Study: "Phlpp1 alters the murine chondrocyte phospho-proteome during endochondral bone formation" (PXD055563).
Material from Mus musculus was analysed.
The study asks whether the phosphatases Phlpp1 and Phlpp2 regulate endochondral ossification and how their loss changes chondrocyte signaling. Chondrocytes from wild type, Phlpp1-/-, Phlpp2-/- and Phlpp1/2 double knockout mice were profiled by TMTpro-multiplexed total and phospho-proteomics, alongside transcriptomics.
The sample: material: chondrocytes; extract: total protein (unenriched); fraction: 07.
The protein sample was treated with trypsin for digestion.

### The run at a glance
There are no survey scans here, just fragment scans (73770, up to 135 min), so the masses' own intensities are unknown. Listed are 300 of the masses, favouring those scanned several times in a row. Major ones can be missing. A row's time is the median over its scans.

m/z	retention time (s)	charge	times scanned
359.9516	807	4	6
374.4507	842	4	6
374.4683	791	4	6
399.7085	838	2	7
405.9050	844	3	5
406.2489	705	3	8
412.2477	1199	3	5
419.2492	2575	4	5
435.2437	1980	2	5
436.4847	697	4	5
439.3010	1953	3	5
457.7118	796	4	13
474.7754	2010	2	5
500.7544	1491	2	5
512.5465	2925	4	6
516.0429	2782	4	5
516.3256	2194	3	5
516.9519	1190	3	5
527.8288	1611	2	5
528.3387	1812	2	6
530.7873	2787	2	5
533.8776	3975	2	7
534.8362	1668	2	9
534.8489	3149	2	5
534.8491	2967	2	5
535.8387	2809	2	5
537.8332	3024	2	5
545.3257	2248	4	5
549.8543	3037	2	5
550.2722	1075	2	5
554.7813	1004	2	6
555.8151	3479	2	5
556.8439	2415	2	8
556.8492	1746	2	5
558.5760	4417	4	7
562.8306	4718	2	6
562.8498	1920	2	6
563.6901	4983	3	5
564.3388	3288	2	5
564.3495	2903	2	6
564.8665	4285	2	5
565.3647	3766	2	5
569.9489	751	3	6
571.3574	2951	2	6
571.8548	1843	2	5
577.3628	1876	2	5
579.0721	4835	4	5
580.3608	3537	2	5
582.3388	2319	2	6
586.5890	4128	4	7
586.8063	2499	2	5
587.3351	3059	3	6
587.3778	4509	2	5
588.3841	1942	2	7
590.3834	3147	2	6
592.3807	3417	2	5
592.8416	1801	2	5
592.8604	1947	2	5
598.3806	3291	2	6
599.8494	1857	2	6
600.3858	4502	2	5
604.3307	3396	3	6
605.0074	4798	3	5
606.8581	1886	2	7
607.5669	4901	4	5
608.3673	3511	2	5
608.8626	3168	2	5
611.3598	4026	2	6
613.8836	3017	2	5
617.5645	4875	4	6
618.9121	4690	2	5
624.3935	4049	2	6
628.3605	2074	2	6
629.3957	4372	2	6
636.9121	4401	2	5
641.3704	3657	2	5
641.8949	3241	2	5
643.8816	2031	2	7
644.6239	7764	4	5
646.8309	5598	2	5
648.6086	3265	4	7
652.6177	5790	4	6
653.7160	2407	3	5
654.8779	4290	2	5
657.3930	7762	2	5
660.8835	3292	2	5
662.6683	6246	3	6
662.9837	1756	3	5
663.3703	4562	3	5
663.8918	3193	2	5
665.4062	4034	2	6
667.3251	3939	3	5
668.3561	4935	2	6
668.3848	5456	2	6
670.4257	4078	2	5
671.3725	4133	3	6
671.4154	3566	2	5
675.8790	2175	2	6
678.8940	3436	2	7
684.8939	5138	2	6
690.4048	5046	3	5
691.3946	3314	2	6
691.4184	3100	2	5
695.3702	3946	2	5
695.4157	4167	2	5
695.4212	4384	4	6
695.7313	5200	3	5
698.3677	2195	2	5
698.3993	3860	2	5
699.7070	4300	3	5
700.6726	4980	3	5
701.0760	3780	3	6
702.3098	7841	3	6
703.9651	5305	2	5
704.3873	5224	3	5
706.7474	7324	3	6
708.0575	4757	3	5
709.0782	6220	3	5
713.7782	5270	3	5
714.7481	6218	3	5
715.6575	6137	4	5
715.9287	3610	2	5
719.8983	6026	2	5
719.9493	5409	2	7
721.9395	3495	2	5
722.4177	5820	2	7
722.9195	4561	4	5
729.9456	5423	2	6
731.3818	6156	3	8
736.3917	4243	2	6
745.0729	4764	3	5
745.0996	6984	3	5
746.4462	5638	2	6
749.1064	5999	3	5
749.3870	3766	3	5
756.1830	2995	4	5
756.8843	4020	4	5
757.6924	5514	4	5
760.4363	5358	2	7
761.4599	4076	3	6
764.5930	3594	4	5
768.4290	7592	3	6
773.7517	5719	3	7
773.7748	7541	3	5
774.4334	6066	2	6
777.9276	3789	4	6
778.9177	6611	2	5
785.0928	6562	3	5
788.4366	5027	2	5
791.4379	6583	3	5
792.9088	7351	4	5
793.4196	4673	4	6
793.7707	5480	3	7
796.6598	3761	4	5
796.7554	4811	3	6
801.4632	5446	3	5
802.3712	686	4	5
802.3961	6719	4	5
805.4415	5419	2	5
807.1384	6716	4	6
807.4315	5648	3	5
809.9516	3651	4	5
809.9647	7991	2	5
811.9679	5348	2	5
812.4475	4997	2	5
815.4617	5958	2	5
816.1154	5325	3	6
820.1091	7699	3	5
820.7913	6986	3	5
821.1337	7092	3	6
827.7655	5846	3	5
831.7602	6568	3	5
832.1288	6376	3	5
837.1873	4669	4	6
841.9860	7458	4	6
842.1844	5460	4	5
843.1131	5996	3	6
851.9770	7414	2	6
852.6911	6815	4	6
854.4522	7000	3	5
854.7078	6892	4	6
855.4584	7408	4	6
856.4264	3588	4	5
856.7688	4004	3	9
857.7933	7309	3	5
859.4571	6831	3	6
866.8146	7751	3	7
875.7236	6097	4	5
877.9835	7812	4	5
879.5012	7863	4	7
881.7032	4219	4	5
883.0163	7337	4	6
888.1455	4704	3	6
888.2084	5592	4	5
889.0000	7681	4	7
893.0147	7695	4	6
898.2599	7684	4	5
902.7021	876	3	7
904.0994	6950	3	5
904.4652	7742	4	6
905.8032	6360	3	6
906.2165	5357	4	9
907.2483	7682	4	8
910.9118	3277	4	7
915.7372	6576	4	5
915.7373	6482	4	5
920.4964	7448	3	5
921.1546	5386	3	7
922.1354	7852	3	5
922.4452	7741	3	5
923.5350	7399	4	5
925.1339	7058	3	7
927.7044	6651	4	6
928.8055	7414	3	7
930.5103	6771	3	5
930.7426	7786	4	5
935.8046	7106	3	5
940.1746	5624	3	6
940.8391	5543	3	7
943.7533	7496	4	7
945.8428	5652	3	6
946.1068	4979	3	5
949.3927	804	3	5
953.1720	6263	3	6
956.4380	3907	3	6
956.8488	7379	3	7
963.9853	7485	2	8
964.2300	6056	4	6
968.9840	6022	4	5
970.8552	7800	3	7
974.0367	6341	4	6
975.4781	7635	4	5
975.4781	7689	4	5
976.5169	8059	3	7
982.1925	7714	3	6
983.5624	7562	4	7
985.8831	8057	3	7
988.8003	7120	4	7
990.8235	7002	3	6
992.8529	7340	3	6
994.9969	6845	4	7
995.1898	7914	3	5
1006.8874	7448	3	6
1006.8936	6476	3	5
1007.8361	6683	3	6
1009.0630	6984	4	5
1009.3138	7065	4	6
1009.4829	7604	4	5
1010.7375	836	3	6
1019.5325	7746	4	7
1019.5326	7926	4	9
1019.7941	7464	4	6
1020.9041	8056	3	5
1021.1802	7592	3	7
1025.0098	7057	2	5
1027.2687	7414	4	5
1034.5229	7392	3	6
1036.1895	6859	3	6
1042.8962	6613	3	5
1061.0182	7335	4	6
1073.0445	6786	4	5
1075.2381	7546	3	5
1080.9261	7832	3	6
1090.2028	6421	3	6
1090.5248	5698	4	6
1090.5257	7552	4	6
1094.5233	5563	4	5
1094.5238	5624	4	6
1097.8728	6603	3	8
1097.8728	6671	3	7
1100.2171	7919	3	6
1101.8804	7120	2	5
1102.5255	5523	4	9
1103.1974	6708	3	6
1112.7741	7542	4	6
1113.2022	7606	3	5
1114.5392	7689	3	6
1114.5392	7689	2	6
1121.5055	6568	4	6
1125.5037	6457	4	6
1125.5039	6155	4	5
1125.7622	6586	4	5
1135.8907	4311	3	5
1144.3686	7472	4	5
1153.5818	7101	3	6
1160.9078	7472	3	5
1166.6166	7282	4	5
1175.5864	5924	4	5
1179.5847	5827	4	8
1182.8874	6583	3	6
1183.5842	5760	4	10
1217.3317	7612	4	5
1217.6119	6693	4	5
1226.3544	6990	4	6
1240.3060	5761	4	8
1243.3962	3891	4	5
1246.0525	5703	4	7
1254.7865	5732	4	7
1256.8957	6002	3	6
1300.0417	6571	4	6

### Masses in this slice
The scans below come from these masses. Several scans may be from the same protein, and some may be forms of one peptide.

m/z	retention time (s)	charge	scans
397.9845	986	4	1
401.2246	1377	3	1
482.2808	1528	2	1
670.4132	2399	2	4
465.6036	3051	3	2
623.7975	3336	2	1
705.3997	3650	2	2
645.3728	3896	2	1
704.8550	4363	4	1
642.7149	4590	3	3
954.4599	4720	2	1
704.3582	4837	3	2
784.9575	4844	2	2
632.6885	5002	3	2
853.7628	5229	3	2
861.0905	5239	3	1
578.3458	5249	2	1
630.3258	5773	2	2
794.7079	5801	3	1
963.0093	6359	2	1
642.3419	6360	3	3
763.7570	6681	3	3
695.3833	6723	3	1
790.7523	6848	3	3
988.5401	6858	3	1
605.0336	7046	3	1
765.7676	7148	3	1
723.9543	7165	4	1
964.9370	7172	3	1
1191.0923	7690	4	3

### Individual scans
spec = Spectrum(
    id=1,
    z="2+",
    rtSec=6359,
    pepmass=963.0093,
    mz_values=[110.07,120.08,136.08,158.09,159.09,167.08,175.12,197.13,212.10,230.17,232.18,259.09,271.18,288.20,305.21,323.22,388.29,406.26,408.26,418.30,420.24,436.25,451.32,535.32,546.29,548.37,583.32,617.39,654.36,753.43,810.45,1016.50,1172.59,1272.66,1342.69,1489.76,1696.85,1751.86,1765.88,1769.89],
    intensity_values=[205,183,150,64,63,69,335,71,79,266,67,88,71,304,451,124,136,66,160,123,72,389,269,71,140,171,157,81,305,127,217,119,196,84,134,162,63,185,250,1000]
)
Peak labels: y1 = 175.12 | y2 = 288.20 | y4 = 546.29 | y9 = 1016.50 | y11 = 1172.59 | y13 = 1342.69 | y14 = 1489.76 | b1 = 436.25 | b2 = 583.32 | b3 = 654.36 | b4 = 753.43 | b5 = 810.45 | y1-NH3 = 158.09 | y2-NH3 = 271.18 | a1 = 408.26 | internal EE = 259.09 | Imm-F = 120.08 | cleaved tag = 305.21
First choice: [+304.2071]-MFAVGVGNAVEEELR
Estimated confidence: 99%
Protein: Matrilin-1 (Matn1, P51942)

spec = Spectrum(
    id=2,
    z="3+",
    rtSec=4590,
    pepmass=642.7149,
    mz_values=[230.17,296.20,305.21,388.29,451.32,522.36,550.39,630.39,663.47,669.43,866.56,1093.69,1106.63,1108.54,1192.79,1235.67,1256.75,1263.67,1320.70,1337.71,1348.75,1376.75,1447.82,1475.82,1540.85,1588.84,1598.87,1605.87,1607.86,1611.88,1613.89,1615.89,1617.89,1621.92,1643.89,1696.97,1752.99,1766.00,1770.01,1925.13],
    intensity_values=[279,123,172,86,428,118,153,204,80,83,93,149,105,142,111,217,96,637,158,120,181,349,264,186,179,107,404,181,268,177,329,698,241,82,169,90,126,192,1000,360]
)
Peak labels: y1 = 451.32 | y2 = 550.39 | y3 = 663.47 | b8 = 1263.67 | b9 = 1376.75 | b10 = 1475.82 | b3-NH3 = 630.39 | a8 = 1235.67 | a9 = 1348.75 | a10 = 1447.82 | cleaved tag = 305.21
First choice: [+304.2071]-SVRPENFELVK[+304.2071]
Estimated confidence: 90%
Protein: Matrilin-1 (Matn1, P51942)

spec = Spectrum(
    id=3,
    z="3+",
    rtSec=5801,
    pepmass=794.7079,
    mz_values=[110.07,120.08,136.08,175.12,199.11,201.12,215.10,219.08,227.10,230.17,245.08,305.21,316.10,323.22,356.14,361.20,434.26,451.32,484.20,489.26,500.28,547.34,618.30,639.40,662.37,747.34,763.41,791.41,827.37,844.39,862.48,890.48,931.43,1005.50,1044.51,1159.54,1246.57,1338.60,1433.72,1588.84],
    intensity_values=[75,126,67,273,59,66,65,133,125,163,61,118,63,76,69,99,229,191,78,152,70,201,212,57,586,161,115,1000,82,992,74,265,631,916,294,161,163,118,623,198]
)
Peak labels: y1 = 175.12 | y2 = 361.20 | y3 = 489.26 | y4 = 618.30 | y5 = 747.34 | y6 = 844.39 | y7 = 931.43 | y8 = 1044.51 | y9 = 1159.54 | y10 = 1246.57 | b1 = 434.26 | b2 = 547.34 | b3 = 662.37 | b4 = 791.41 | b5 = 890.48 | b6 = 1005.50 | b9 = 1338.60 | y6-NH3 = 827.37 | a4 = 763.41 | a5 = 862.48 | internal PE-CO = 199.11 | internal LS = 201.12 | internal VD = 215.10 | internal MS = 219.08 | internal PE = 227.10 | internal DE = 245.08 | internal PEE = 356.14 | internal PEEQ = 484.20 | cleaved tag = 305.21
First choice: [+304.2071]-ELDEVDMSDLSPEEQWR
Estimated confidence: 99%
Protein: E3 ubiquitin ligase Rnf121 (Rnf121, Q8R1Z9)

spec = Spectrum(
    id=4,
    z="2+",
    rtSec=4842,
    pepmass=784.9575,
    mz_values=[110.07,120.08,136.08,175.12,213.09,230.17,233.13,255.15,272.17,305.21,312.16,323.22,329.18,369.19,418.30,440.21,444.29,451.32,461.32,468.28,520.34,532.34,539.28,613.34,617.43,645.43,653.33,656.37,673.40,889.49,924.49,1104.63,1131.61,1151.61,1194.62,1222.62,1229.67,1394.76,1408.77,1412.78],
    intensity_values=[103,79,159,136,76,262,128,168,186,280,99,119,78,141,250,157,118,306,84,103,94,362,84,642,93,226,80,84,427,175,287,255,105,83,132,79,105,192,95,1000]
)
Peak labels: y1 = 175.12 | y2 = 272.17 | y5 = 613.34 | y8 = 924.49 | y10 = 1151.61 | b1 = 418.30 | b2 = 532.34 | b3 = 645.43 | y2-NH3 = 255.15 | y3-NH3 = 369.19 | a3 = 617.43 | internal PVN[+0.9840] = 312.16 | internal PVN[+0.9840]Q = 440.21 | internal PVN[+0.9840]QV = 539.28 | internal PVN[+0.9840]QVN = 653.33 | cleaved tag = 305.21
First choice: [+304.2071]-LNIPVN[+0.9840]QVNPR
Estimated confidence: 98%
Protein: Sodium/potassium-transporting ATPase subunit alpha-1 (Atp1a1, Q8VDN2)

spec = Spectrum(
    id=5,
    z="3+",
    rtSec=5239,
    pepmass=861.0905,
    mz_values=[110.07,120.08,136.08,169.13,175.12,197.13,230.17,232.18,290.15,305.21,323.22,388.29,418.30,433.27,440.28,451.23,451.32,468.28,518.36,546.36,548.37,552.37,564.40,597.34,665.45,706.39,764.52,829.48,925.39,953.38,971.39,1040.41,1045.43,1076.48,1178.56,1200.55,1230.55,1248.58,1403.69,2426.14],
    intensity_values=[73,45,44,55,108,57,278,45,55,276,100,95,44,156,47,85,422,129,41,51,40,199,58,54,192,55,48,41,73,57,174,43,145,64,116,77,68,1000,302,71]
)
Peak labels: y1 = 451.32 | y2 = 564.40 | y4 = 764.52 | y9 = 1403.69 | b1 = 433.27 | b2 = 546.36 | b3 = 706.39 | b7 = 1178.56 | a2 = 518.36 | cleaved tag = 305.21
First choice: [+304.2071]-QIC[+57.0215]VEEDPC[+57.0215]AC[+57.0215]ESILK[+304.2071], carrying a sodium ion in place of a proton (+21.982 Da) at an undetermined site
Estimated confidence: 40%
Also possible: another sequence or form (60%)
Protein: Matrilin-1 (Matn1, P51942), if the peptide is right

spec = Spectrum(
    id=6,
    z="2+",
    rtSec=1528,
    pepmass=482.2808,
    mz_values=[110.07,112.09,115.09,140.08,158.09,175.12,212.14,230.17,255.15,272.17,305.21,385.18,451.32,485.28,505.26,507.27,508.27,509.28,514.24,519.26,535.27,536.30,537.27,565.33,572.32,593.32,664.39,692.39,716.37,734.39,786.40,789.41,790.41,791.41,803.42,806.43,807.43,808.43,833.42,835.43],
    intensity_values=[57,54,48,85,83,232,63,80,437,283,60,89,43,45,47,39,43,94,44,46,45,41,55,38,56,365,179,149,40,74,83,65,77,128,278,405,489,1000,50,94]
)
Peak labels: y1 = 175.12 | y2 = 272.17 | y5 = 485.28 | y6 = 572.32 | b3 = 536.30 | b4 = 593.32 | b5 = 692.39 | y1-NH3 = 158.09 | y2-NH3 = 255.15 | a4 = 565.33 | a5 = 664.39 | Imm-R-NH3 = 112.09 | cleaved tag = 305.21
First choice: [+304.2071]-SSGGVPR
Estimated confidence: 99%
Protein: Tyrosine-protein kinase BAZ1B (Baz1b, Q9Z277)

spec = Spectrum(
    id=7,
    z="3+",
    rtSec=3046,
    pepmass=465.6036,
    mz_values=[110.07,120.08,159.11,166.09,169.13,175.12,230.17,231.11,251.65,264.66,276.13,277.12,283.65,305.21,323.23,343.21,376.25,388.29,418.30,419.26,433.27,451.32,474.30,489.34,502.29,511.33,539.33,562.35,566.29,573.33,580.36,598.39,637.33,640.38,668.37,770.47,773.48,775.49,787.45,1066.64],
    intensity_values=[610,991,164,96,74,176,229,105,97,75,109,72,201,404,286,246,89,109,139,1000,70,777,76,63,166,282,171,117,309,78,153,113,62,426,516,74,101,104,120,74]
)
Peak labels: y1 = 451.32 | y2 = 580.36 | b3 = 343.21 | b5 = 539.33 | b6 = 668.37 | y2-H2O = 562.35 | a2 = 159.11 | a5 = 511.33 | a6 = 640.38 | Imm-F = 120.08 | cleaved tag = 305.21
First choice: SVRPVEFEK[+304.2071]
Estimated confidence: 99%
Protein: Matrilin-1 (Matn1, P51942)

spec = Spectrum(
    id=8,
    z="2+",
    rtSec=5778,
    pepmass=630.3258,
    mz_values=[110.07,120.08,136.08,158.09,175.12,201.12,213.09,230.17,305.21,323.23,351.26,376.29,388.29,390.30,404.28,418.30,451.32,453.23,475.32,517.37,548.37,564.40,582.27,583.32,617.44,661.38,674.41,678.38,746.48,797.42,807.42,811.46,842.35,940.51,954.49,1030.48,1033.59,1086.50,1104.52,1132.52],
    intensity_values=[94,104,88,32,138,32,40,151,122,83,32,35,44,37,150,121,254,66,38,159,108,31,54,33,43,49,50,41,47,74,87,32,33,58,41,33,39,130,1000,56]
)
Peak labels: y1 = 175.12 | y3 = 453.23 | y4 = 582.27 | y6 = 842.35 | b1 = 418.30 | b3 = 678.38 | b4 = 807.42 | b5 = 954.49 | y1-NH3 = 158.09 | a1 = 390.30 | Imm-F = 120.08 | cleaved tag = 305.21
First choice: [+304.2071]-IMEEFMR
Estimated confidence: 99%
Protein: Outer kinetochore KNL1 complex subunit ZWINT (Zwint, Q9CQU5)

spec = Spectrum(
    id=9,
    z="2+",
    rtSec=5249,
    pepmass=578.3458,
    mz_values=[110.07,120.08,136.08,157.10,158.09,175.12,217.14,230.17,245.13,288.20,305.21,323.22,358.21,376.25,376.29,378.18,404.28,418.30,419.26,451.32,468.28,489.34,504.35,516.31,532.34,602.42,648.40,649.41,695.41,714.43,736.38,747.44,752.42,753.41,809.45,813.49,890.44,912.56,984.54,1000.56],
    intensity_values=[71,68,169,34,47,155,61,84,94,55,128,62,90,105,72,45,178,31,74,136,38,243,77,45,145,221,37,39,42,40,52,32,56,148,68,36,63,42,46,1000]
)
Peak labels: y1 = 175.12 | y6 = 752.42 | b1 = 404.28 | b3 = 648.40 | y1-NH3 = 158.09 | y3-NH3 = 378.18 | a1 = 376.29 | Imm-F = 120.08 | Imm-Y = 136.08 | cleaved tag = 305.21
First choice: [+304.2071]-VPFIYGR
Estimated confidence: 75%
Also possible: another sequence or form (25%)
Protein: Very-long-chain enoyl-CoA reductase (Tecr, Q9CY27), if the peptide is right

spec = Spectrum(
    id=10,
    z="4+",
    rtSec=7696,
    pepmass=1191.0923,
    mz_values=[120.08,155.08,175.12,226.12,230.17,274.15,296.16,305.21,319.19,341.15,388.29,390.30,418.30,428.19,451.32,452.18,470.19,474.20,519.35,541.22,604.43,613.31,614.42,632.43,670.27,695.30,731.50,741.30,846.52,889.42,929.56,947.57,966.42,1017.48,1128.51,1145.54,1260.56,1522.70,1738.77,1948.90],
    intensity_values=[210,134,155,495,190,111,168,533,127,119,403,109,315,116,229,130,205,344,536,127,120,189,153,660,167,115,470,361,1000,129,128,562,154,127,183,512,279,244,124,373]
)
Peak labels: y1 = 175.12 | y4 = 613.31 | y6 = 889.42 | y7 = 1017.48 | y8 = 1145.54 | y9 = 1260.56 | y11 = 1522.70 | y13 = 1738.77 | y15 = 1948.90 | b1 = 418.30 | b2 = 519.35 | b3 = 632.43 | b4 = 731.50 | b5 = 846.52 | b6 = 947.57 | y8-NH3 = 1128.51 | b3-H2O = 614.42 | b6-H2O = 929.56 | a1 = 390.30 | a3 = 604.43 | internal PG = 155.08 | internal PGFGD = 474.20 | Imm-F = 120.08 | cleaved tag = 305.21
First choice: [+304.2071]-LTIVDTPGFGDAVNNSEC[+57.0215]WK[+304.2071]PITDYVDQQFEQYFR
Estimated confidence: 90%
Protein: Septin-5 (Septin5, Q9Z2Q6)

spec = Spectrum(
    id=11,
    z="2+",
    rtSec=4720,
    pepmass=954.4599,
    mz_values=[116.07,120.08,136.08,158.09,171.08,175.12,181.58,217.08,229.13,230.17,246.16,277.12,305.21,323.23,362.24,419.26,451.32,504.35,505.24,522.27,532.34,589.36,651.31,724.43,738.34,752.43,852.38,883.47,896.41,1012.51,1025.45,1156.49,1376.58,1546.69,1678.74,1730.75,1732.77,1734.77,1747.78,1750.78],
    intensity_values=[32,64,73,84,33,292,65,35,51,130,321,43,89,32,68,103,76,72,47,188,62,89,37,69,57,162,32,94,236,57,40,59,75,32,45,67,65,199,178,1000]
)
Peak labels: y1 = 175.12 | y2 = 246.16 | y4 = 522.27 | y5 = 651.31 | y6 = 738.34 | y8 = 896.41 | y9 = 1025.45 | y10 = 1156.49 | y12 = 1376.58 | y14 = 1546.69 | b1 = 362.24 | b2 = 419.26 | b3 = 532.34 | b4 = 589.36 | b5 = 752.43 | b6 = 883.47 | b7 = 1012.51 | y1-NH3 = 158.09 | y2-NH3 = 229.13 | y4-NH3 = 505.24 | a3 = 504.35 | a5 = 724.43 | internal SE = 217.08 | internal EF = 277.12 | Imm-F = 120.08 | Imm-Y = 136.08 | cleaved tag = 305.21
First choice: [+304.2071]-GGLGYMEGTSEFEAR
Estimated confidence: 99%
Protein: Tyrosine-protein kinase BAZ1B (Baz1b, Q9Z277)

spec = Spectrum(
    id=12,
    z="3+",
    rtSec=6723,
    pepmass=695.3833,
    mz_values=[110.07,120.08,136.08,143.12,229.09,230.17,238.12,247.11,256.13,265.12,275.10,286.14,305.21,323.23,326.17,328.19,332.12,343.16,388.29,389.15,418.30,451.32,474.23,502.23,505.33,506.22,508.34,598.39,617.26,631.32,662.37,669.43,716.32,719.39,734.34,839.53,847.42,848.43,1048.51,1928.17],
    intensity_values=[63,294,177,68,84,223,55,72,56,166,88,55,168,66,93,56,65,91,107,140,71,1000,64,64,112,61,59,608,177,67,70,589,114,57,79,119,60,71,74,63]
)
Peak labels: y1 = 451.32 | y2 = 598.39 | y3 = 669.43 | y5 = 839.53 | b7 = 734.34 | b8 = 847.42 | b2-H2O = 275.10 | b3-H2O = 332.12 | b4-H2O = 389.15 | b5-H2O = 502.23 | b6-H2O = 617.26 | b7-H2O = 716.32 | a2 = 265.12 | internal NN = 229.09 | internal GLD = 286.14 | internal LDV = 328.19 | internal GGLD = 343.16 | Imm-F = 120.08 | Imm-Y = 136.08 | cleaved tag = 305.21
First choice: EYGGLDVLVNNAGIAFK[+304.2071]
Estimated confidence: 90%
Protein: Carbonyl reductase [NADPH] 1 (Cbr1, P48758)

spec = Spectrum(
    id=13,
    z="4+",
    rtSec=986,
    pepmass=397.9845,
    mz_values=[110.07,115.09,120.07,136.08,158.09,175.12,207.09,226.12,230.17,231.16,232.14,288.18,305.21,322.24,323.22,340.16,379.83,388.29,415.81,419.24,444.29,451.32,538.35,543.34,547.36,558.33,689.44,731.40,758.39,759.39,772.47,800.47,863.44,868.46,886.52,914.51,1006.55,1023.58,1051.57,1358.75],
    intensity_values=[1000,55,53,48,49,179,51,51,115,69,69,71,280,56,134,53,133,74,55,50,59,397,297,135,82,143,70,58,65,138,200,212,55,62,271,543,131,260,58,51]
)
Peak labels: y1 = 451.32 | y2 = 538.35 | b1^2+ = 231.16 | b2^2+ = 288.18 | b4 = 800.47 | b5 = 914.51 | b6 = 1051.57 | b2-NH3 = 558.33 | a2 = 547.36 | a4 = 772.47 | a5 = 886.52 | a6 = 1023.58 | internal PQ = 226.12 | internal NPQ = 340.16 | Imm-H = 110.07 | cleaved tag = 305.21
First choice: [+304.2071]-RNPQNHSK[+304.2071]
Estimated confidence: 99%
Protein: U3 small nucleolar RNA-associated protein 14 homolog A (Utp14a, Q640M1)

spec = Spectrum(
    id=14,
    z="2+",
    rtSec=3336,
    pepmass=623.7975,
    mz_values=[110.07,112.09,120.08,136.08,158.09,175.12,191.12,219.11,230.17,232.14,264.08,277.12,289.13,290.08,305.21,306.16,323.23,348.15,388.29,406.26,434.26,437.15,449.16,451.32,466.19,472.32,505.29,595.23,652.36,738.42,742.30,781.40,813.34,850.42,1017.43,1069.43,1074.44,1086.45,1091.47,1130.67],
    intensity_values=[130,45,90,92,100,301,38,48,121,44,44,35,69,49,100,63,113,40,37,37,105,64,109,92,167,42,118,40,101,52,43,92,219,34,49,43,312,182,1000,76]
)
Peak labels: y1 = 175.12 | y2 = 306.16 | y3 = 466.19 | y4 = 595.23 | y5 = 742.30 | y6 = 813.34 | b1 = 434.26 | b2 = 505.29 | b3 = 652.36 | b4 = 781.40 | y1-NH3 = 158.09 | y2-NH3 = 289.13 | y3-NH3 = 449.16 | a1 = 406.26 | internal AFE = 348.15 | internal FEC[+57.0215] = 437.15 | Imm-R-NH3 = 112.09 | Imm-F = 120.08 | cleaved tag = 305.21
First choice: [+304.2071]-EAFEC[+57.0215]MR
Estimated confidence: 99%
Protein: Elongator complex protein 1 (Elp1, Q7TT37)

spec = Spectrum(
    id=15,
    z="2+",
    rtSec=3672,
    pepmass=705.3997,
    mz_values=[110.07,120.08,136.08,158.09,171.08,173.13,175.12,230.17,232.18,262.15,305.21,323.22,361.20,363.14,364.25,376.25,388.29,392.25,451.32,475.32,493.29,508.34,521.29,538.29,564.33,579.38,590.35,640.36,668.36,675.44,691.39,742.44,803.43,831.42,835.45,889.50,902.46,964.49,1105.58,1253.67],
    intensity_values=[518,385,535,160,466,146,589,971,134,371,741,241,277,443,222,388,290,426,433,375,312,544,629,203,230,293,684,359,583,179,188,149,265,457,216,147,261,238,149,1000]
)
Peak labels: y1 = 451.32 | y2 = 508.34 | y3 = 579.38 | y4 = 742.44 | y5 = 889.50 | b1 = 392.25 | b2 = 521.29 | b3 = 668.36 | b4 = 831.42 | b5 = 902.46 | a1 = 364.25 | a2 = 493.29 | a3 = 640.36 | a4 = 803.43 | Imm-F = 120.08 | Imm-Y = 136.08 | cleaved tag = 305.21
First choice: [+304.2071]-SEFYAGK[+304.2071]
Estimated confidence: 99%
Protein: Serine protease inhibitor A3N (Serpina3n, Q91WP6)

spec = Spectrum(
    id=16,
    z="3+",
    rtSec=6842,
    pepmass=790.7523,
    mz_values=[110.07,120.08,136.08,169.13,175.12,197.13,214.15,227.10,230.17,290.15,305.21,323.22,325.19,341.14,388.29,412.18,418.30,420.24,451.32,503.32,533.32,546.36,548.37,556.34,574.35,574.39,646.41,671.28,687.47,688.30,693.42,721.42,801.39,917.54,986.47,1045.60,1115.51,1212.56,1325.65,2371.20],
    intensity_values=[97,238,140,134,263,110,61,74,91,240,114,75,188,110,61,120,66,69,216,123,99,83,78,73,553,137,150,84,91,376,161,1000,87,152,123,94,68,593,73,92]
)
Peak labels: y1 = 175.12 | y2 = 290.15 | y5 = 688.30 | y6 = 801.39 | y8 = 986.47 | y9 = 1115.51 | y10 = 1212.56 | y11 = 1325.65 | b2 = 503.32 | b3 = 574.35 | b4 = 721.42 | b6 = 917.54 | b7 = 1045.60 | y5-NH3 = 671.28 | b3-H2O = 556.34 | a3 = 546.36 | a4 = 693.42 | internal PV-CO = 169.13 | internal PV = 197.13 | internal PE = 227.10 | internal PVQ = 325.19 | internal PEN = 341.14 | internal PENA = 412.18 | Imm-F = 120.08 | cleaved tag = 305.21
First choice: [+304.2071]-PTAFPVQLPENALPWDDR
Estimated confidence: 99%
Protein: Elongator complex protein 1 (Elp1, Q7TT37)

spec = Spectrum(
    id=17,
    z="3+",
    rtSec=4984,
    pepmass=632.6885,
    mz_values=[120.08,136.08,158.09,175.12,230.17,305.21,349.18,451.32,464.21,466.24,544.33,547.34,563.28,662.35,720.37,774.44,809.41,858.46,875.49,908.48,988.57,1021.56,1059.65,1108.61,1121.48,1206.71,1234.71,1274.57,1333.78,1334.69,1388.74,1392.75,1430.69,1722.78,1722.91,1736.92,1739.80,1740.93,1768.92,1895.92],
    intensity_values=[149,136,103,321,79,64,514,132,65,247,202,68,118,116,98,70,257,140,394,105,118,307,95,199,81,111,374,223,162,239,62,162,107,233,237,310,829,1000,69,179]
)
Peak labels: y1 = 175.12 | y3 = 349.18 | y4 = 464.21 | y5 = 563.28 | y6 = 662.35 | y7 = 809.41 | y8 = 908.48 | y9 = 1021.56 | y12 = 1334.69 | b5 = 875.49 | b6 = 988.57 | b7^2+ = 544.33 | b8 = 1234.71 | b9 = 1333.78 | b11^2+ = 774.44 | y1-NH3 = 158.09 | b5-NH3 = 858.46 | a8 = 1206.71 | Imm-F = 120.08 | cleaved tag = 305.21
First choice: [+304.2071]-TRPTDLVFVVDSSR
Estimated confidence: 99%
Protein: Matrilin-1 (Matn1, P51942)

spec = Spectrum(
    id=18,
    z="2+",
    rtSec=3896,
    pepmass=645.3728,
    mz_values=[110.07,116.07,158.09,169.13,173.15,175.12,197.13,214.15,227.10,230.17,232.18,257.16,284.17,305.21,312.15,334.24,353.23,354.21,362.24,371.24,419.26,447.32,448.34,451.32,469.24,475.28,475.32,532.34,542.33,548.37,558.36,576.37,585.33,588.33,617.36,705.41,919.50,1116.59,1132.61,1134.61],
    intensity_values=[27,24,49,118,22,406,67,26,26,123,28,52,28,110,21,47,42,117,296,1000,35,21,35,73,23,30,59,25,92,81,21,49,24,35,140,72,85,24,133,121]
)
Peak labels: y1 = 175.12 | y3 = 371.24 | y5 = 585.33 | b1 = 362.24 | b2 = 475.32 | b3 = 576.37 | b4 = 705.41 | b6 = 919.50 | y1-NH3 = 158.09 | y2-NH3 = 257.16 | y3-H2O = 353.23 | y3-NH3 = 354.21 | y4-NH3 = 469.24 | b3-H2O = 558.36 | a1 = 334.24 | a2 = 447.32 | a3 = 548.37 | internal PV-CO = 169.13 | internal PV = 197.13 | internal VDP = 312.15 | cleaved tag = 305.21
First choice: [+304.2071]-GLTEVDPVR
Estimated confidence: 99%
Protein: Elongator complex protein 1 (Elp1, Q7TT37)

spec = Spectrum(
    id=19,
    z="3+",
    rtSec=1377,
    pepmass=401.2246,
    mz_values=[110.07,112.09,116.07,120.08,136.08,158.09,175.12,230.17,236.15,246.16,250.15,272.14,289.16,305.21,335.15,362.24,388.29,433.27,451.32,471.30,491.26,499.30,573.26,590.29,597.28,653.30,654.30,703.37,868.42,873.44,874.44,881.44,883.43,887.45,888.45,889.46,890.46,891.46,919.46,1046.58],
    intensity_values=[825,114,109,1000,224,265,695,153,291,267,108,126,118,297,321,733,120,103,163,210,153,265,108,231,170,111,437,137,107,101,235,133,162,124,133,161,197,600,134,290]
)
Peak labels: y1 = 175.12 | y2 = 246.16 | y5 = 590.29 | y6 = 703.37 | b1 = 362.24 | b2 = 499.30 | b2^2+ = 250.15 | y1-NH3 = 158.09 | y5-NH3 = 573.26 | a2 = 471.30 | Imm-H = 110.07 | Imm-R-NH3 = 112.09 | cleaved tag = 305.21
First choice: [+304.2071]-GHLNTEAR
Estimated confidence: 98%
Protein: Autism susceptibility gene 2 protein homolog (Auts2, A0A087WPF7)

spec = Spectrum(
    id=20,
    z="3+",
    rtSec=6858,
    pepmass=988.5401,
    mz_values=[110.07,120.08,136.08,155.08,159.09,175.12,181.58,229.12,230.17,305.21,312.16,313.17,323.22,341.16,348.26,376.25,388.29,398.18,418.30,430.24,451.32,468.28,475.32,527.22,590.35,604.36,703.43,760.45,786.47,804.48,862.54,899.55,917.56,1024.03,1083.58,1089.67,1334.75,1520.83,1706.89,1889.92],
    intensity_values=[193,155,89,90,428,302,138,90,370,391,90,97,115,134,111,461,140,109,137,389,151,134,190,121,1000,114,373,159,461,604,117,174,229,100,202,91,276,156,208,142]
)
Peak labels: y1 = 175.12 | y4 = 430.24 | y5 = 862.54 | y7 = 1089.67 | y10 = 1334.75 | y11 = 1520.83 | y13 = 1706.89 | y16^2+ = 1024.03 | b1 = 376.25 | b2 = 475.32 | b3 = 590.35 | b4 = 703.43 | b5 = 804.48 | b6 = 917.56 | b5-H2O = 786.47 | b6-H2O = 899.55 | a1 = 348.26 | internal PG = 155.08 | internal DL = 229.12 | internal PGW = 341.16 | internal PGWG = 398.18 | internal PGWGE = 527.22 | Imm-W = 159.09 | cleaved tag = 305.21
First choice: [+304.2071]-AVDLTLPGWGEWGGMNLK[+304.2071]PSAR
Estimated confidence: 99%
Protein: U3 small nucleolar RNA-associated protein 14 homolog A (Utp14a, Q640M1)

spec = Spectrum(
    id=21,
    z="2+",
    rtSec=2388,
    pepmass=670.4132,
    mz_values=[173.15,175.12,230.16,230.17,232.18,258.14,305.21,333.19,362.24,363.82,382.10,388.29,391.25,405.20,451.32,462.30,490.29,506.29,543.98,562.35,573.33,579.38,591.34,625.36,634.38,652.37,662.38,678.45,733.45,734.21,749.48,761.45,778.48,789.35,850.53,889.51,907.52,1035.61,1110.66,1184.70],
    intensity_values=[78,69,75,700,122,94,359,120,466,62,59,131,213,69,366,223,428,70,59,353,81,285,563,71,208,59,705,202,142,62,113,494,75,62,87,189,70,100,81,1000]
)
Peak labels: y1 = 451.32 | y2 = 579.38 | y3 = 678.45 | y4 = 749.48 | y5 = 850.53 | b1 = 362.24 | b2 = 490.29 | b3 = 591.34 | b4 = 662.38 | b5 = 761.45 | b6 = 889.51 | y2-NH3 = 562.35 | b3-H2O = 573.33 | a2 = 462.30 | a4 = 634.38 | a5 = 733.45 | cleaved tag = 305.21
First choice: [+304.2071]-GQTAVQK[+304.2071]
Estimated confidence: 99%
Protein: Carbonyl reductase [NADPH] 1 (Cbr1, P48758)

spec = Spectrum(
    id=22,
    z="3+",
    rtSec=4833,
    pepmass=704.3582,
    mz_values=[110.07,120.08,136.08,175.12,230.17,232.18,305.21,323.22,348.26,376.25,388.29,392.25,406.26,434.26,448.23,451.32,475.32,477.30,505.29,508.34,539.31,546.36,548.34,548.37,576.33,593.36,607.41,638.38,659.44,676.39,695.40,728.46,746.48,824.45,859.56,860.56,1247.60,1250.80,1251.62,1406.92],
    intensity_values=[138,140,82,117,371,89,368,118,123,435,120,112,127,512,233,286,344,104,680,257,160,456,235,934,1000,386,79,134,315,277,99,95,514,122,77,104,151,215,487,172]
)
Peak labels: y1 = 451.32 | y2 = 508.34 | y3 = 607.41 | b2 = 539.31 | b3 = 638.38 | b4 = 695.40 | b5 = 824.45 | Imm-F = 120.08 | Imm-Y = 136.08 | cleaved tag = 305.21
First choice: [+304.2071]-YAVGEEC[+57.0215]DFEVGK[+304.2071]
Estimated confidence: 90%
Protein: Tyrosine-protein kinase BAZ1B (Baz1b, Q9Z277)
Another precursor seems to contribute: [+304.2071]-AVAISLPK[+304.2071], 2+, precursor 703.96. Ions: b2 = 475.32 | b3 = 546.36 | y2 = 548.37 | b4 = 659.44 | b5 = 746.48 | b6 = 859.56

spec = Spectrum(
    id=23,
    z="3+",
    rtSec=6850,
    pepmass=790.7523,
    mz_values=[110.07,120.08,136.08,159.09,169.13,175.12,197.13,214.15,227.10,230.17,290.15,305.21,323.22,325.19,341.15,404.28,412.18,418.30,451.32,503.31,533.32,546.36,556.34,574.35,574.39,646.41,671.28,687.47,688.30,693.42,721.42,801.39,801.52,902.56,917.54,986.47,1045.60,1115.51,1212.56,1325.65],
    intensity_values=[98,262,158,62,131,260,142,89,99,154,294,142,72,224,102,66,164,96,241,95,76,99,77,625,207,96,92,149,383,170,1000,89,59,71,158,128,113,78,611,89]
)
Same precursor as scan 16 and at about the same time. Shared peaks include scan 16's y1, y2, y5, y6, y8, y9, y10 and y11.
Peak labels: y1 = 175.12 | y2 = 290.15 | y5 = 688.30 | y6 = 801.39 | y8 = 986.47 | y9 = 1115.51 | y10 = 1212.56 | y11 = 1325.65 | b2 = 503.31 | b3 = 574.35 | b4 = 721.42 | b6 = 917.54 | b7 = 1045.60 | y5-NH3 = 671.28 | b3-H2O = 556.34 | a3 = 546.36 | a4 = 693.42 | internal PV-CO = 169.13 | internal PV = 197.13 | internal PE = 227.10 | internal PVQ = 325.19 | internal PEN = 341.15 | internal PENA = 412.18 | Imm-F = 120.08 | Imm-W = 159.09 | cleaved tag = 305.21
First choice: [+304.2071]-PTAFPVQLPENALPWDDR
Estimated confidence: 99%
Protein: Elongator complex protein 1 (Elp1, Q7TT37)

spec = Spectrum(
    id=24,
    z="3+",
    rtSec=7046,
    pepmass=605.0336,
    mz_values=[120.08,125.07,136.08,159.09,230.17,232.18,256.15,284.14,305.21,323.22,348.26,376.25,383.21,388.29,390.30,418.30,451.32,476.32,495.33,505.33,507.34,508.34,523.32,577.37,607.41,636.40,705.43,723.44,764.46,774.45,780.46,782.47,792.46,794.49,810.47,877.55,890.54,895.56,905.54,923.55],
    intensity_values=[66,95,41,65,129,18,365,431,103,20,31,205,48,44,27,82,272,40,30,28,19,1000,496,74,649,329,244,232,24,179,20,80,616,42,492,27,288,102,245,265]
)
Peak labels: y1 = 451.32 | y2 = 508.34 | y3 = 607.41 | y5 = 890.54 | b1 = 376.25 | b2 = 523.32 | b3 = 636.40 | b4 = 723.44 | b5 = 810.47 | b6 = 923.55 | b4-H2O = 705.43 | b5-H2O = 792.46 | b6-H2O = 905.54 | a1 = 348.26 | a2 = 495.33 | a5 = 782.47 | a6 = 895.56 | internal PW-CO = 256.15 | internal PW = 284.14 | internal PWV = 383.21 | Imm-F = 120.08 | Imm-W = 159.09 | cleaved tag = 305.21
First choice: [+304.2071]-AFLSSLPWVGK[+304.2071]
Estimated confidence: 99%
Protein: Nuclear cap-binding protein subunit 1 (Ncbp1, Q3UYV9)

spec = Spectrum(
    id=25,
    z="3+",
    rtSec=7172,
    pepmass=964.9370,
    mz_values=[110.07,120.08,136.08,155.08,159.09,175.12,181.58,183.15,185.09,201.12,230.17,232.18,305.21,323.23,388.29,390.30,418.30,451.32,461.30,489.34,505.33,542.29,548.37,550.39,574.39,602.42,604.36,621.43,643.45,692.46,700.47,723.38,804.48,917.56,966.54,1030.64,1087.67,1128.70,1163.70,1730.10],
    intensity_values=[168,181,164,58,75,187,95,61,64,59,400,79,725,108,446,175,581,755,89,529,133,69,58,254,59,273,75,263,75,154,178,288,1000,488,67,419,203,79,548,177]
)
Peak labels: y1 = 451.32 | y2 = 550.39 | y3 = 621.43 | y4 = 692.46 | y9 = 1163.70 | b1 = 418.30 | b2 = 489.34 | b3 = 602.42 | b5 = 804.48 | b6 = 917.56 | b7 = 1030.64 | b8 = 1087.67 | b11 = 1730.10 | a1 = 390.30 | internal GP = 155.08 | internal PS = 185.09 | internal LS = 201.12 | internal PLK[+304.2071] = 643.45 | internal GPLK[+304.2071] = 700.47 | cleaved tag = 305.21
First choice: [+304.2071]-LALSDLLGPLK[+304.2071]PSSSLAAVK[+304.2071]
Estimated confidence: 99%
Protein: U3 small nucleolar RNA-associated protein 14 homolog A (Utp14a, Q640M1)

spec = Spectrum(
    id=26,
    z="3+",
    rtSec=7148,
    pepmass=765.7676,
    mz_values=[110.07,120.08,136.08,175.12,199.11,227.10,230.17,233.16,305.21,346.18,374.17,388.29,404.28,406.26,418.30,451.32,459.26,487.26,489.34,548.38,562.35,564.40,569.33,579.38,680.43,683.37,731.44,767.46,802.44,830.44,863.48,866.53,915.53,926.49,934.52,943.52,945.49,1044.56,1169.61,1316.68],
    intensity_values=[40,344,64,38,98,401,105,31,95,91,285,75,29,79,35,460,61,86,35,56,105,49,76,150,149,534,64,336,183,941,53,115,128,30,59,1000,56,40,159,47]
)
Peak labels: y1 = 451.32 | y2 = 579.38 | b1 = 406.26 | b2 = 569.33 | b3 = 683.37 | b4 = 830.44 | b5 = 943.52 | b7 = 1169.61 | y2-NH3 = 562.35 | b5-NH3 = 926.49 | a4 = 802.44 | a5 = 915.53 | internal PE-CO = 199.11 | internal PE = 227.10 | internal FLPE = 487.26 | Imm-F = 120.08 | Imm-Y = 136.08 | cleaved tag = 305.21
First choice: [+304.2071]-TYNFLPEYLASIQK[+304.2071]
Estimated confidence: 99%
Protein: Leukocyte elastase inhibitor C (Serpinb1c, Q5SV42)

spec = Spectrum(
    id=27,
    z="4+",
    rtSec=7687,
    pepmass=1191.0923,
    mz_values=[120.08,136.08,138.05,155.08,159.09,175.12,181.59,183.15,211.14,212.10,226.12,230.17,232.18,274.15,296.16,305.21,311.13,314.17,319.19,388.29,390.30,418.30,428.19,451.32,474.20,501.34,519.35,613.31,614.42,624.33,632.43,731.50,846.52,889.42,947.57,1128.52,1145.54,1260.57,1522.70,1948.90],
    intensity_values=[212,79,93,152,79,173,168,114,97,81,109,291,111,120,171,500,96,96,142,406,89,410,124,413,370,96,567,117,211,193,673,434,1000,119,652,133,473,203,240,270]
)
Same precursor as scan 10 and at about the same time. The peaks in common include that scan's b6, y1, y4, y6, y8, y9, y11 and y15.
Peak labels: y1 = 175.12 | y4 = 613.31 | y6 = 889.42 | y8 = 1145.54 | y9 = 1260.57 | y11 = 1522.70 | y15 = 1948.90 | b1 = 418.30 | b2 = 519.35 | b3 = 632.43 | b4 = 731.50 | b5 = 846.52 | b6 = 947.57 | y8-NH3 = 1128.52 | b2-H2O = 501.34 | b3-H2O = 614.42 | a1 = 390.30 | internal PG = 155.08 | internal PI-CO = 183.15 | internal PI = 211.14 | internal PGFGD = 474.20 | Imm-F = 120.08 | Imm-Y = 136.08 | Imm-W = 159.09 | cleaved tag = 305.21
First choice: [+304.2071]-LTIVDTPGFGDAVNNSEC[+57.0215]WK[+304.2071]PITDYVDQQFEQYFR
Estimated confidence: 90%
Protein: Septin-5 (Septin5, Q9Z2Q6)

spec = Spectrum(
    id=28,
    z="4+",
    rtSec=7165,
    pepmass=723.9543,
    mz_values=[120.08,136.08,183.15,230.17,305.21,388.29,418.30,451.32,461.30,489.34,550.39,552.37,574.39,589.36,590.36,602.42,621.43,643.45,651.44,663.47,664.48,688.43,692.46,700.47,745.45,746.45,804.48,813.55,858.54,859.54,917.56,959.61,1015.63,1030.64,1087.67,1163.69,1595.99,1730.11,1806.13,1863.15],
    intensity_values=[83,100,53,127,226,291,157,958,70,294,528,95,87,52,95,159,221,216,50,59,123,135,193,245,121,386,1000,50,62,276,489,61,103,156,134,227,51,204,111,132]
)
The same neutral mass as scan 25, in a different charge state and at about the same time. Recurring here: scan 25's b7, b8, b11, y1, y2, y3, y4 and y9.
Peak labels: y1 = 451.32 | y2 = 550.39 | y3 = 621.43 | y4 = 692.46 | y9 = 1163.69 | y10 = 1595.99 | y12 = 1806.13 | y13 = 1863.15 | b1 = 418.30 | b2 = 489.34 | b3 = 602.42 | b5 = 804.48 | b6 = 917.56 | b7 = 1030.64 | b8 = 1087.67 | b11 = 1730.11 | internal PLK[+304.2071] = 643.45 | internal GPLK[+304.2071] = 700.47 | cleaved tag = 305.21
First choice: [+304.2071]-LALSDLLGPLK[+304.2071]PSSSLAAVK[+304.2071]
Estimated confidence: 99%
Protein: U3 small nucleolar RNA-associated protein 14 homolog A (Utp14a, Q640M1)

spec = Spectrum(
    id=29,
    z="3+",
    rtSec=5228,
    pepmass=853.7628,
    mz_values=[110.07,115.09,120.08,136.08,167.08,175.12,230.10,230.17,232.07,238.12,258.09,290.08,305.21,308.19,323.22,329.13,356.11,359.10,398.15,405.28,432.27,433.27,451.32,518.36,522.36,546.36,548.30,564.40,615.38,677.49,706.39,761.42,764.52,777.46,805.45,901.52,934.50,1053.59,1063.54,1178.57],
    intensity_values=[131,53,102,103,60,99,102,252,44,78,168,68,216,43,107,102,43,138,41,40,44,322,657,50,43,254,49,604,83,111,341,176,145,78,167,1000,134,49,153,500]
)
Peak labels: y1 = 451.32 | y2 = 564.40 | y3 = 677.49 | y4 = 764.52 | y6 = 1053.59 | b1 = 433.27 | b2 = 546.36 | b3 = 706.39 | b4 = 805.45 | b5 = 934.50 | b6 = 1063.54 | b7 = 1178.57 | a1 = 405.28 | a2 = 518.36 | a4 = 777.46 | internal PC[+57.0215]-CO = 230.10 | internal C[+57.0215]A = 232.07 | internal PC[+57.0215] = 258.09 | internal C[+57.0215]E = 290.08 | internal PC[+57.0215]A = 329.13 | cleaved tag = 305.21
First choice: [+304.2071]-QIC[+57.0215]VEEDPC[+57.0215]AC[+57.0215]ESILK[+304.2071]
Estimated confidence: 99%
Protein: Matrilin-1 (Matn1, P51942)

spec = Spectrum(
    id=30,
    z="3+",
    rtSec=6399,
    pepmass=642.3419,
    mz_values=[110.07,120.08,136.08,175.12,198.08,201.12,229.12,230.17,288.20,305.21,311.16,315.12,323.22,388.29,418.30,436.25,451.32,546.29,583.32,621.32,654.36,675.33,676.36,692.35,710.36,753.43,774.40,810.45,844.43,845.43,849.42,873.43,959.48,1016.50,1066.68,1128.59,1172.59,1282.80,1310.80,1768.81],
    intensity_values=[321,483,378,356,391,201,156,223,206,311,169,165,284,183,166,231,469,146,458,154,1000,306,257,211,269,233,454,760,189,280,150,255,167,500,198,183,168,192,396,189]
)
The same neutral mass as scan 1, at another charge. Recurring here: scan 1's b3, b4, b5, y1, y2, y4, y9 and y11.
Peak labels: y1 = 175.12 | y2 = 288.20 | y4 = 546.29 | y5 = 675.33 | y6 = 774.40 | y7 = 845.43 | y8 = 959.48 | y9 = 1016.50 | y11 = 1172.59 | b1 = 436.25 | b2 = 583.32 | b3 = 654.36 | b4 = 753.43 | b5 = 810.45 | internal VE-CO = 201.12 | internal VE = 229.12 | Imm-F = 120.08 | cleaved tag = 305.21
First choice: [+304.2071]-MFAVGVGNAVEEELR
Estimated confidence: 99%
Protein: Matrilin-1 (Matn1, P51942)

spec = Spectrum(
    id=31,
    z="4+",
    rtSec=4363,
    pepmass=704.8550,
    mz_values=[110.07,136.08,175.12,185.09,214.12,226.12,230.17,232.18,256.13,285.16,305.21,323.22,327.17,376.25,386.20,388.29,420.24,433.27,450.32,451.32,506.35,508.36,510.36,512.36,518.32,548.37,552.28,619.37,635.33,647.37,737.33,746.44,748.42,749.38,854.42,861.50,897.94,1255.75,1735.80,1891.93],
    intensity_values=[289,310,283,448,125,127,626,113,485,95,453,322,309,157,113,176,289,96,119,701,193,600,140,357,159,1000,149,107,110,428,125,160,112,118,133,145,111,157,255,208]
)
Peak labels: y1 = 451.32 | y15^2+ = 897.94 | y16 = 1891.93 | b2 = 185.09 | b3 = 256.13 | b4 = 327.17 | b7-H2O = 552.28 | internal AAA = 214.12 | internal AAAA = 285.16 | cleaved tag = 305.21
First choice: [+42.0106]-AAAAATAAAAAAPSGGGGGGEEERLEEK[+304.2071]
Estimated confidence: 90%
Protein: Isoform B of Methyl-CpG-binding protein 2 (Mecp2, Q9Z2D6-2) (or a close relative)

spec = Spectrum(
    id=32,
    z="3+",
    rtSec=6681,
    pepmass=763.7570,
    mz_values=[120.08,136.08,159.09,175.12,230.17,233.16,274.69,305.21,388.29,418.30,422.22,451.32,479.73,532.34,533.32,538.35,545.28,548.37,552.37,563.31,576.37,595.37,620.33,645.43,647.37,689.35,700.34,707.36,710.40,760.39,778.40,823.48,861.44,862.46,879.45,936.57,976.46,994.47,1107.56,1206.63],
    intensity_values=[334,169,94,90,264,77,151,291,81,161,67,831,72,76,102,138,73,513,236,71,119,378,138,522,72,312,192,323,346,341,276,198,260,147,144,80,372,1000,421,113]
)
Peak labels: y1 = 451.32 | y2 = 538.35 | y3 = 595.37 | y4 = 710.40 | y5 = 823.48 | y6 = 936.57 | b4 = 563.31 | b5 = 620.33 | b6 = 707.36 | b7 = 778.40 | b8 = 879.45 | b9 = 994.47 | b10 = 1107.56 | b11 = 1206.63 | b6-H2O = 689.35 | b7-H2O = 760.39 | b8-H2O = 861.44 | b9-H2O = 976.46 | Imm-F = 120.08 | cleaved tag = 305.21
First choice: [+304.2071]-GGGSGSATDLVFLIDGSK[+304.2071]
Estimated confidence: 99%
Protein: Matrilin-1 (Matn1, P51942)

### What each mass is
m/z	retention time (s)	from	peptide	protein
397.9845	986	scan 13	[+304.2071]-RNPQNHSK[+304.2071]	Utp14a
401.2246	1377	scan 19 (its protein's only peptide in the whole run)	[+304.2071]-GHLNTEAR	Auts2 (rests on one peptide)
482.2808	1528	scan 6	[+304.2071]-SSGGVPR	Baz1b
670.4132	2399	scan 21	[+304.2071]-GQTAVQK[+304.2071]	Cbr1
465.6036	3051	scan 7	SVRPVEFEK[+304.2071]	Matn1
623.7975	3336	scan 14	[+304.2071]-EAFEC[+57.0215]MR	Elp1
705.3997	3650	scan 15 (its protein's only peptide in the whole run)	[+304.2071]-SEFYAGK[+304.2071]	Serpina3n (rests on one peptide)
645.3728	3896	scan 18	[+304.2071]-GLTEVDPVR	Elp1
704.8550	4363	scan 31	[+42.0106]-AAAAATAAAAAAPSGGGGGGEEERLEEK[+304.2071]	Mecp2 (or a close relative)
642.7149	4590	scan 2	[+304.2071]-SVRPENFELVK[+304.2071]	Matn1
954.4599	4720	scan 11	[+304.2071]-GGLGYMEGTSEFEAR	Baz1b
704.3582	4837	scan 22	[+304.2071]-YAVGEEC[+57.0215]DFEVGK[+304.2071]	Baz1b
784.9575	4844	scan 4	[+304.2071]-LNIPVN[+0.9840]QVNPR	Atp1a1
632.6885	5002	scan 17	[+304.2071]-TRPTDLVFVVDSSR	Matn1
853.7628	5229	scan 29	[+304.2071]-QIC[+57.0215]VEEDPC[+57.0215]AC[+57.0215]ESILK[+304.2071]	Matn1
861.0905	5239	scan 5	[+304.2071]-QIC[+57.0215]VEEDPC[+57.0215]AC[+57.0215]ESILK[+304.2071] with a sodium ion in place of a proton (+21.982 Da); the site is not settled (only a guess)	Matn1, if the peptide is right
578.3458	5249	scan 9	[+304.2071]-VPFIYGR (uncertain)	Tecr, if the peptide is right
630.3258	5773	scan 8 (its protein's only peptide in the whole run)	[+304.2071]-IMEEFMR	Zwint (rests on one peptide)
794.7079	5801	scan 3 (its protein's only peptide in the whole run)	[+304.2071]-ELDEVDMSDLSPEEQWR	Rnf121 (rests on one peptide)
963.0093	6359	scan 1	[+304.2071]-MFAVGVGNAVEEELR	Matn1
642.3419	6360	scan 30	[+304.2071]-MFAVGVGNAVEEELR	Matn1
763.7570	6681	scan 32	[+304.2071]-GGGSGSATDLVFLIDGSK[+304.2071]	Matn1
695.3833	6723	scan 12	EYGGLDVLVNNAGIAFK[+304.2071]	Cbr1
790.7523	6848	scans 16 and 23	[+304.2071]-PTAFPVQLPENALPWDDR	Elp1
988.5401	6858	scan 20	[+304.2071]-AVDLTLPGWGEWGGMNLK[+304.2071]PSAR	Utp14a
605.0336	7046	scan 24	[+304.2071]-AFLSSLPWVGK[+304.2071]	Ncbp1
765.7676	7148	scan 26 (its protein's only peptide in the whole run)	[+304.2071]-TYNFLPEYLASIQK[+304.2071]	Serpinb1c (rests on one peptide)
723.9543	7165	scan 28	[+304.2071]-LALSDLLGPLK[+304.2071]PSSSLAAVK[+304.2071]	Utp14a
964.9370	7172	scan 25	[+304.2071]-LALSDLLGPLK[+304.2071]PSSSLAAVK[+304.2071]	Utp14a
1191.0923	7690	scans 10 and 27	[+304.2071]-LTIVDTPGFGDAVNNSEC[+57.0215]WK[+304.2071]PITDYVDQQFEQYFR	Septin5

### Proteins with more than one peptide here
- Scans 1, 2, 7, 17, 29, 30 and 32: 6 peptides of Matrilin-1 (Matn1, P51942). These scans cover residues 41-63, 271-299, 410-424 and 454-469 of its 500 residues. Scan 5 may belong here too.
- Scans 6, 11 and 22: 3 peptides of Tyrosine-protein kinase BAZ1B (Baz1b, Q9Z277). These scans cover residues 114-126, 457-463 and 1069-1083 of its 1479 residues.
- Scans 12 and 21: 2 peptides of Carbonyl reductase [NADPH] 1 (Cbr1, P48758). These scans cover residues 43-49 and 80-96 of its 277 residues.
- Scans 13, 20, 25 and 28: 3 peptides of U3 small nucleolar RNA-associated protein 14 homolog A (Utp14a, Q640M1). These scans cover residues 85-104, 539-546 and 620-641 of its 767 residues.
- Scans 14, 16, 18 and 23: 3 peptides of Elongator complex protein 1 (Elp1, Q7TT37). These scans cover residues 40-48, 177-194 and 741-747 of its 1333 residues.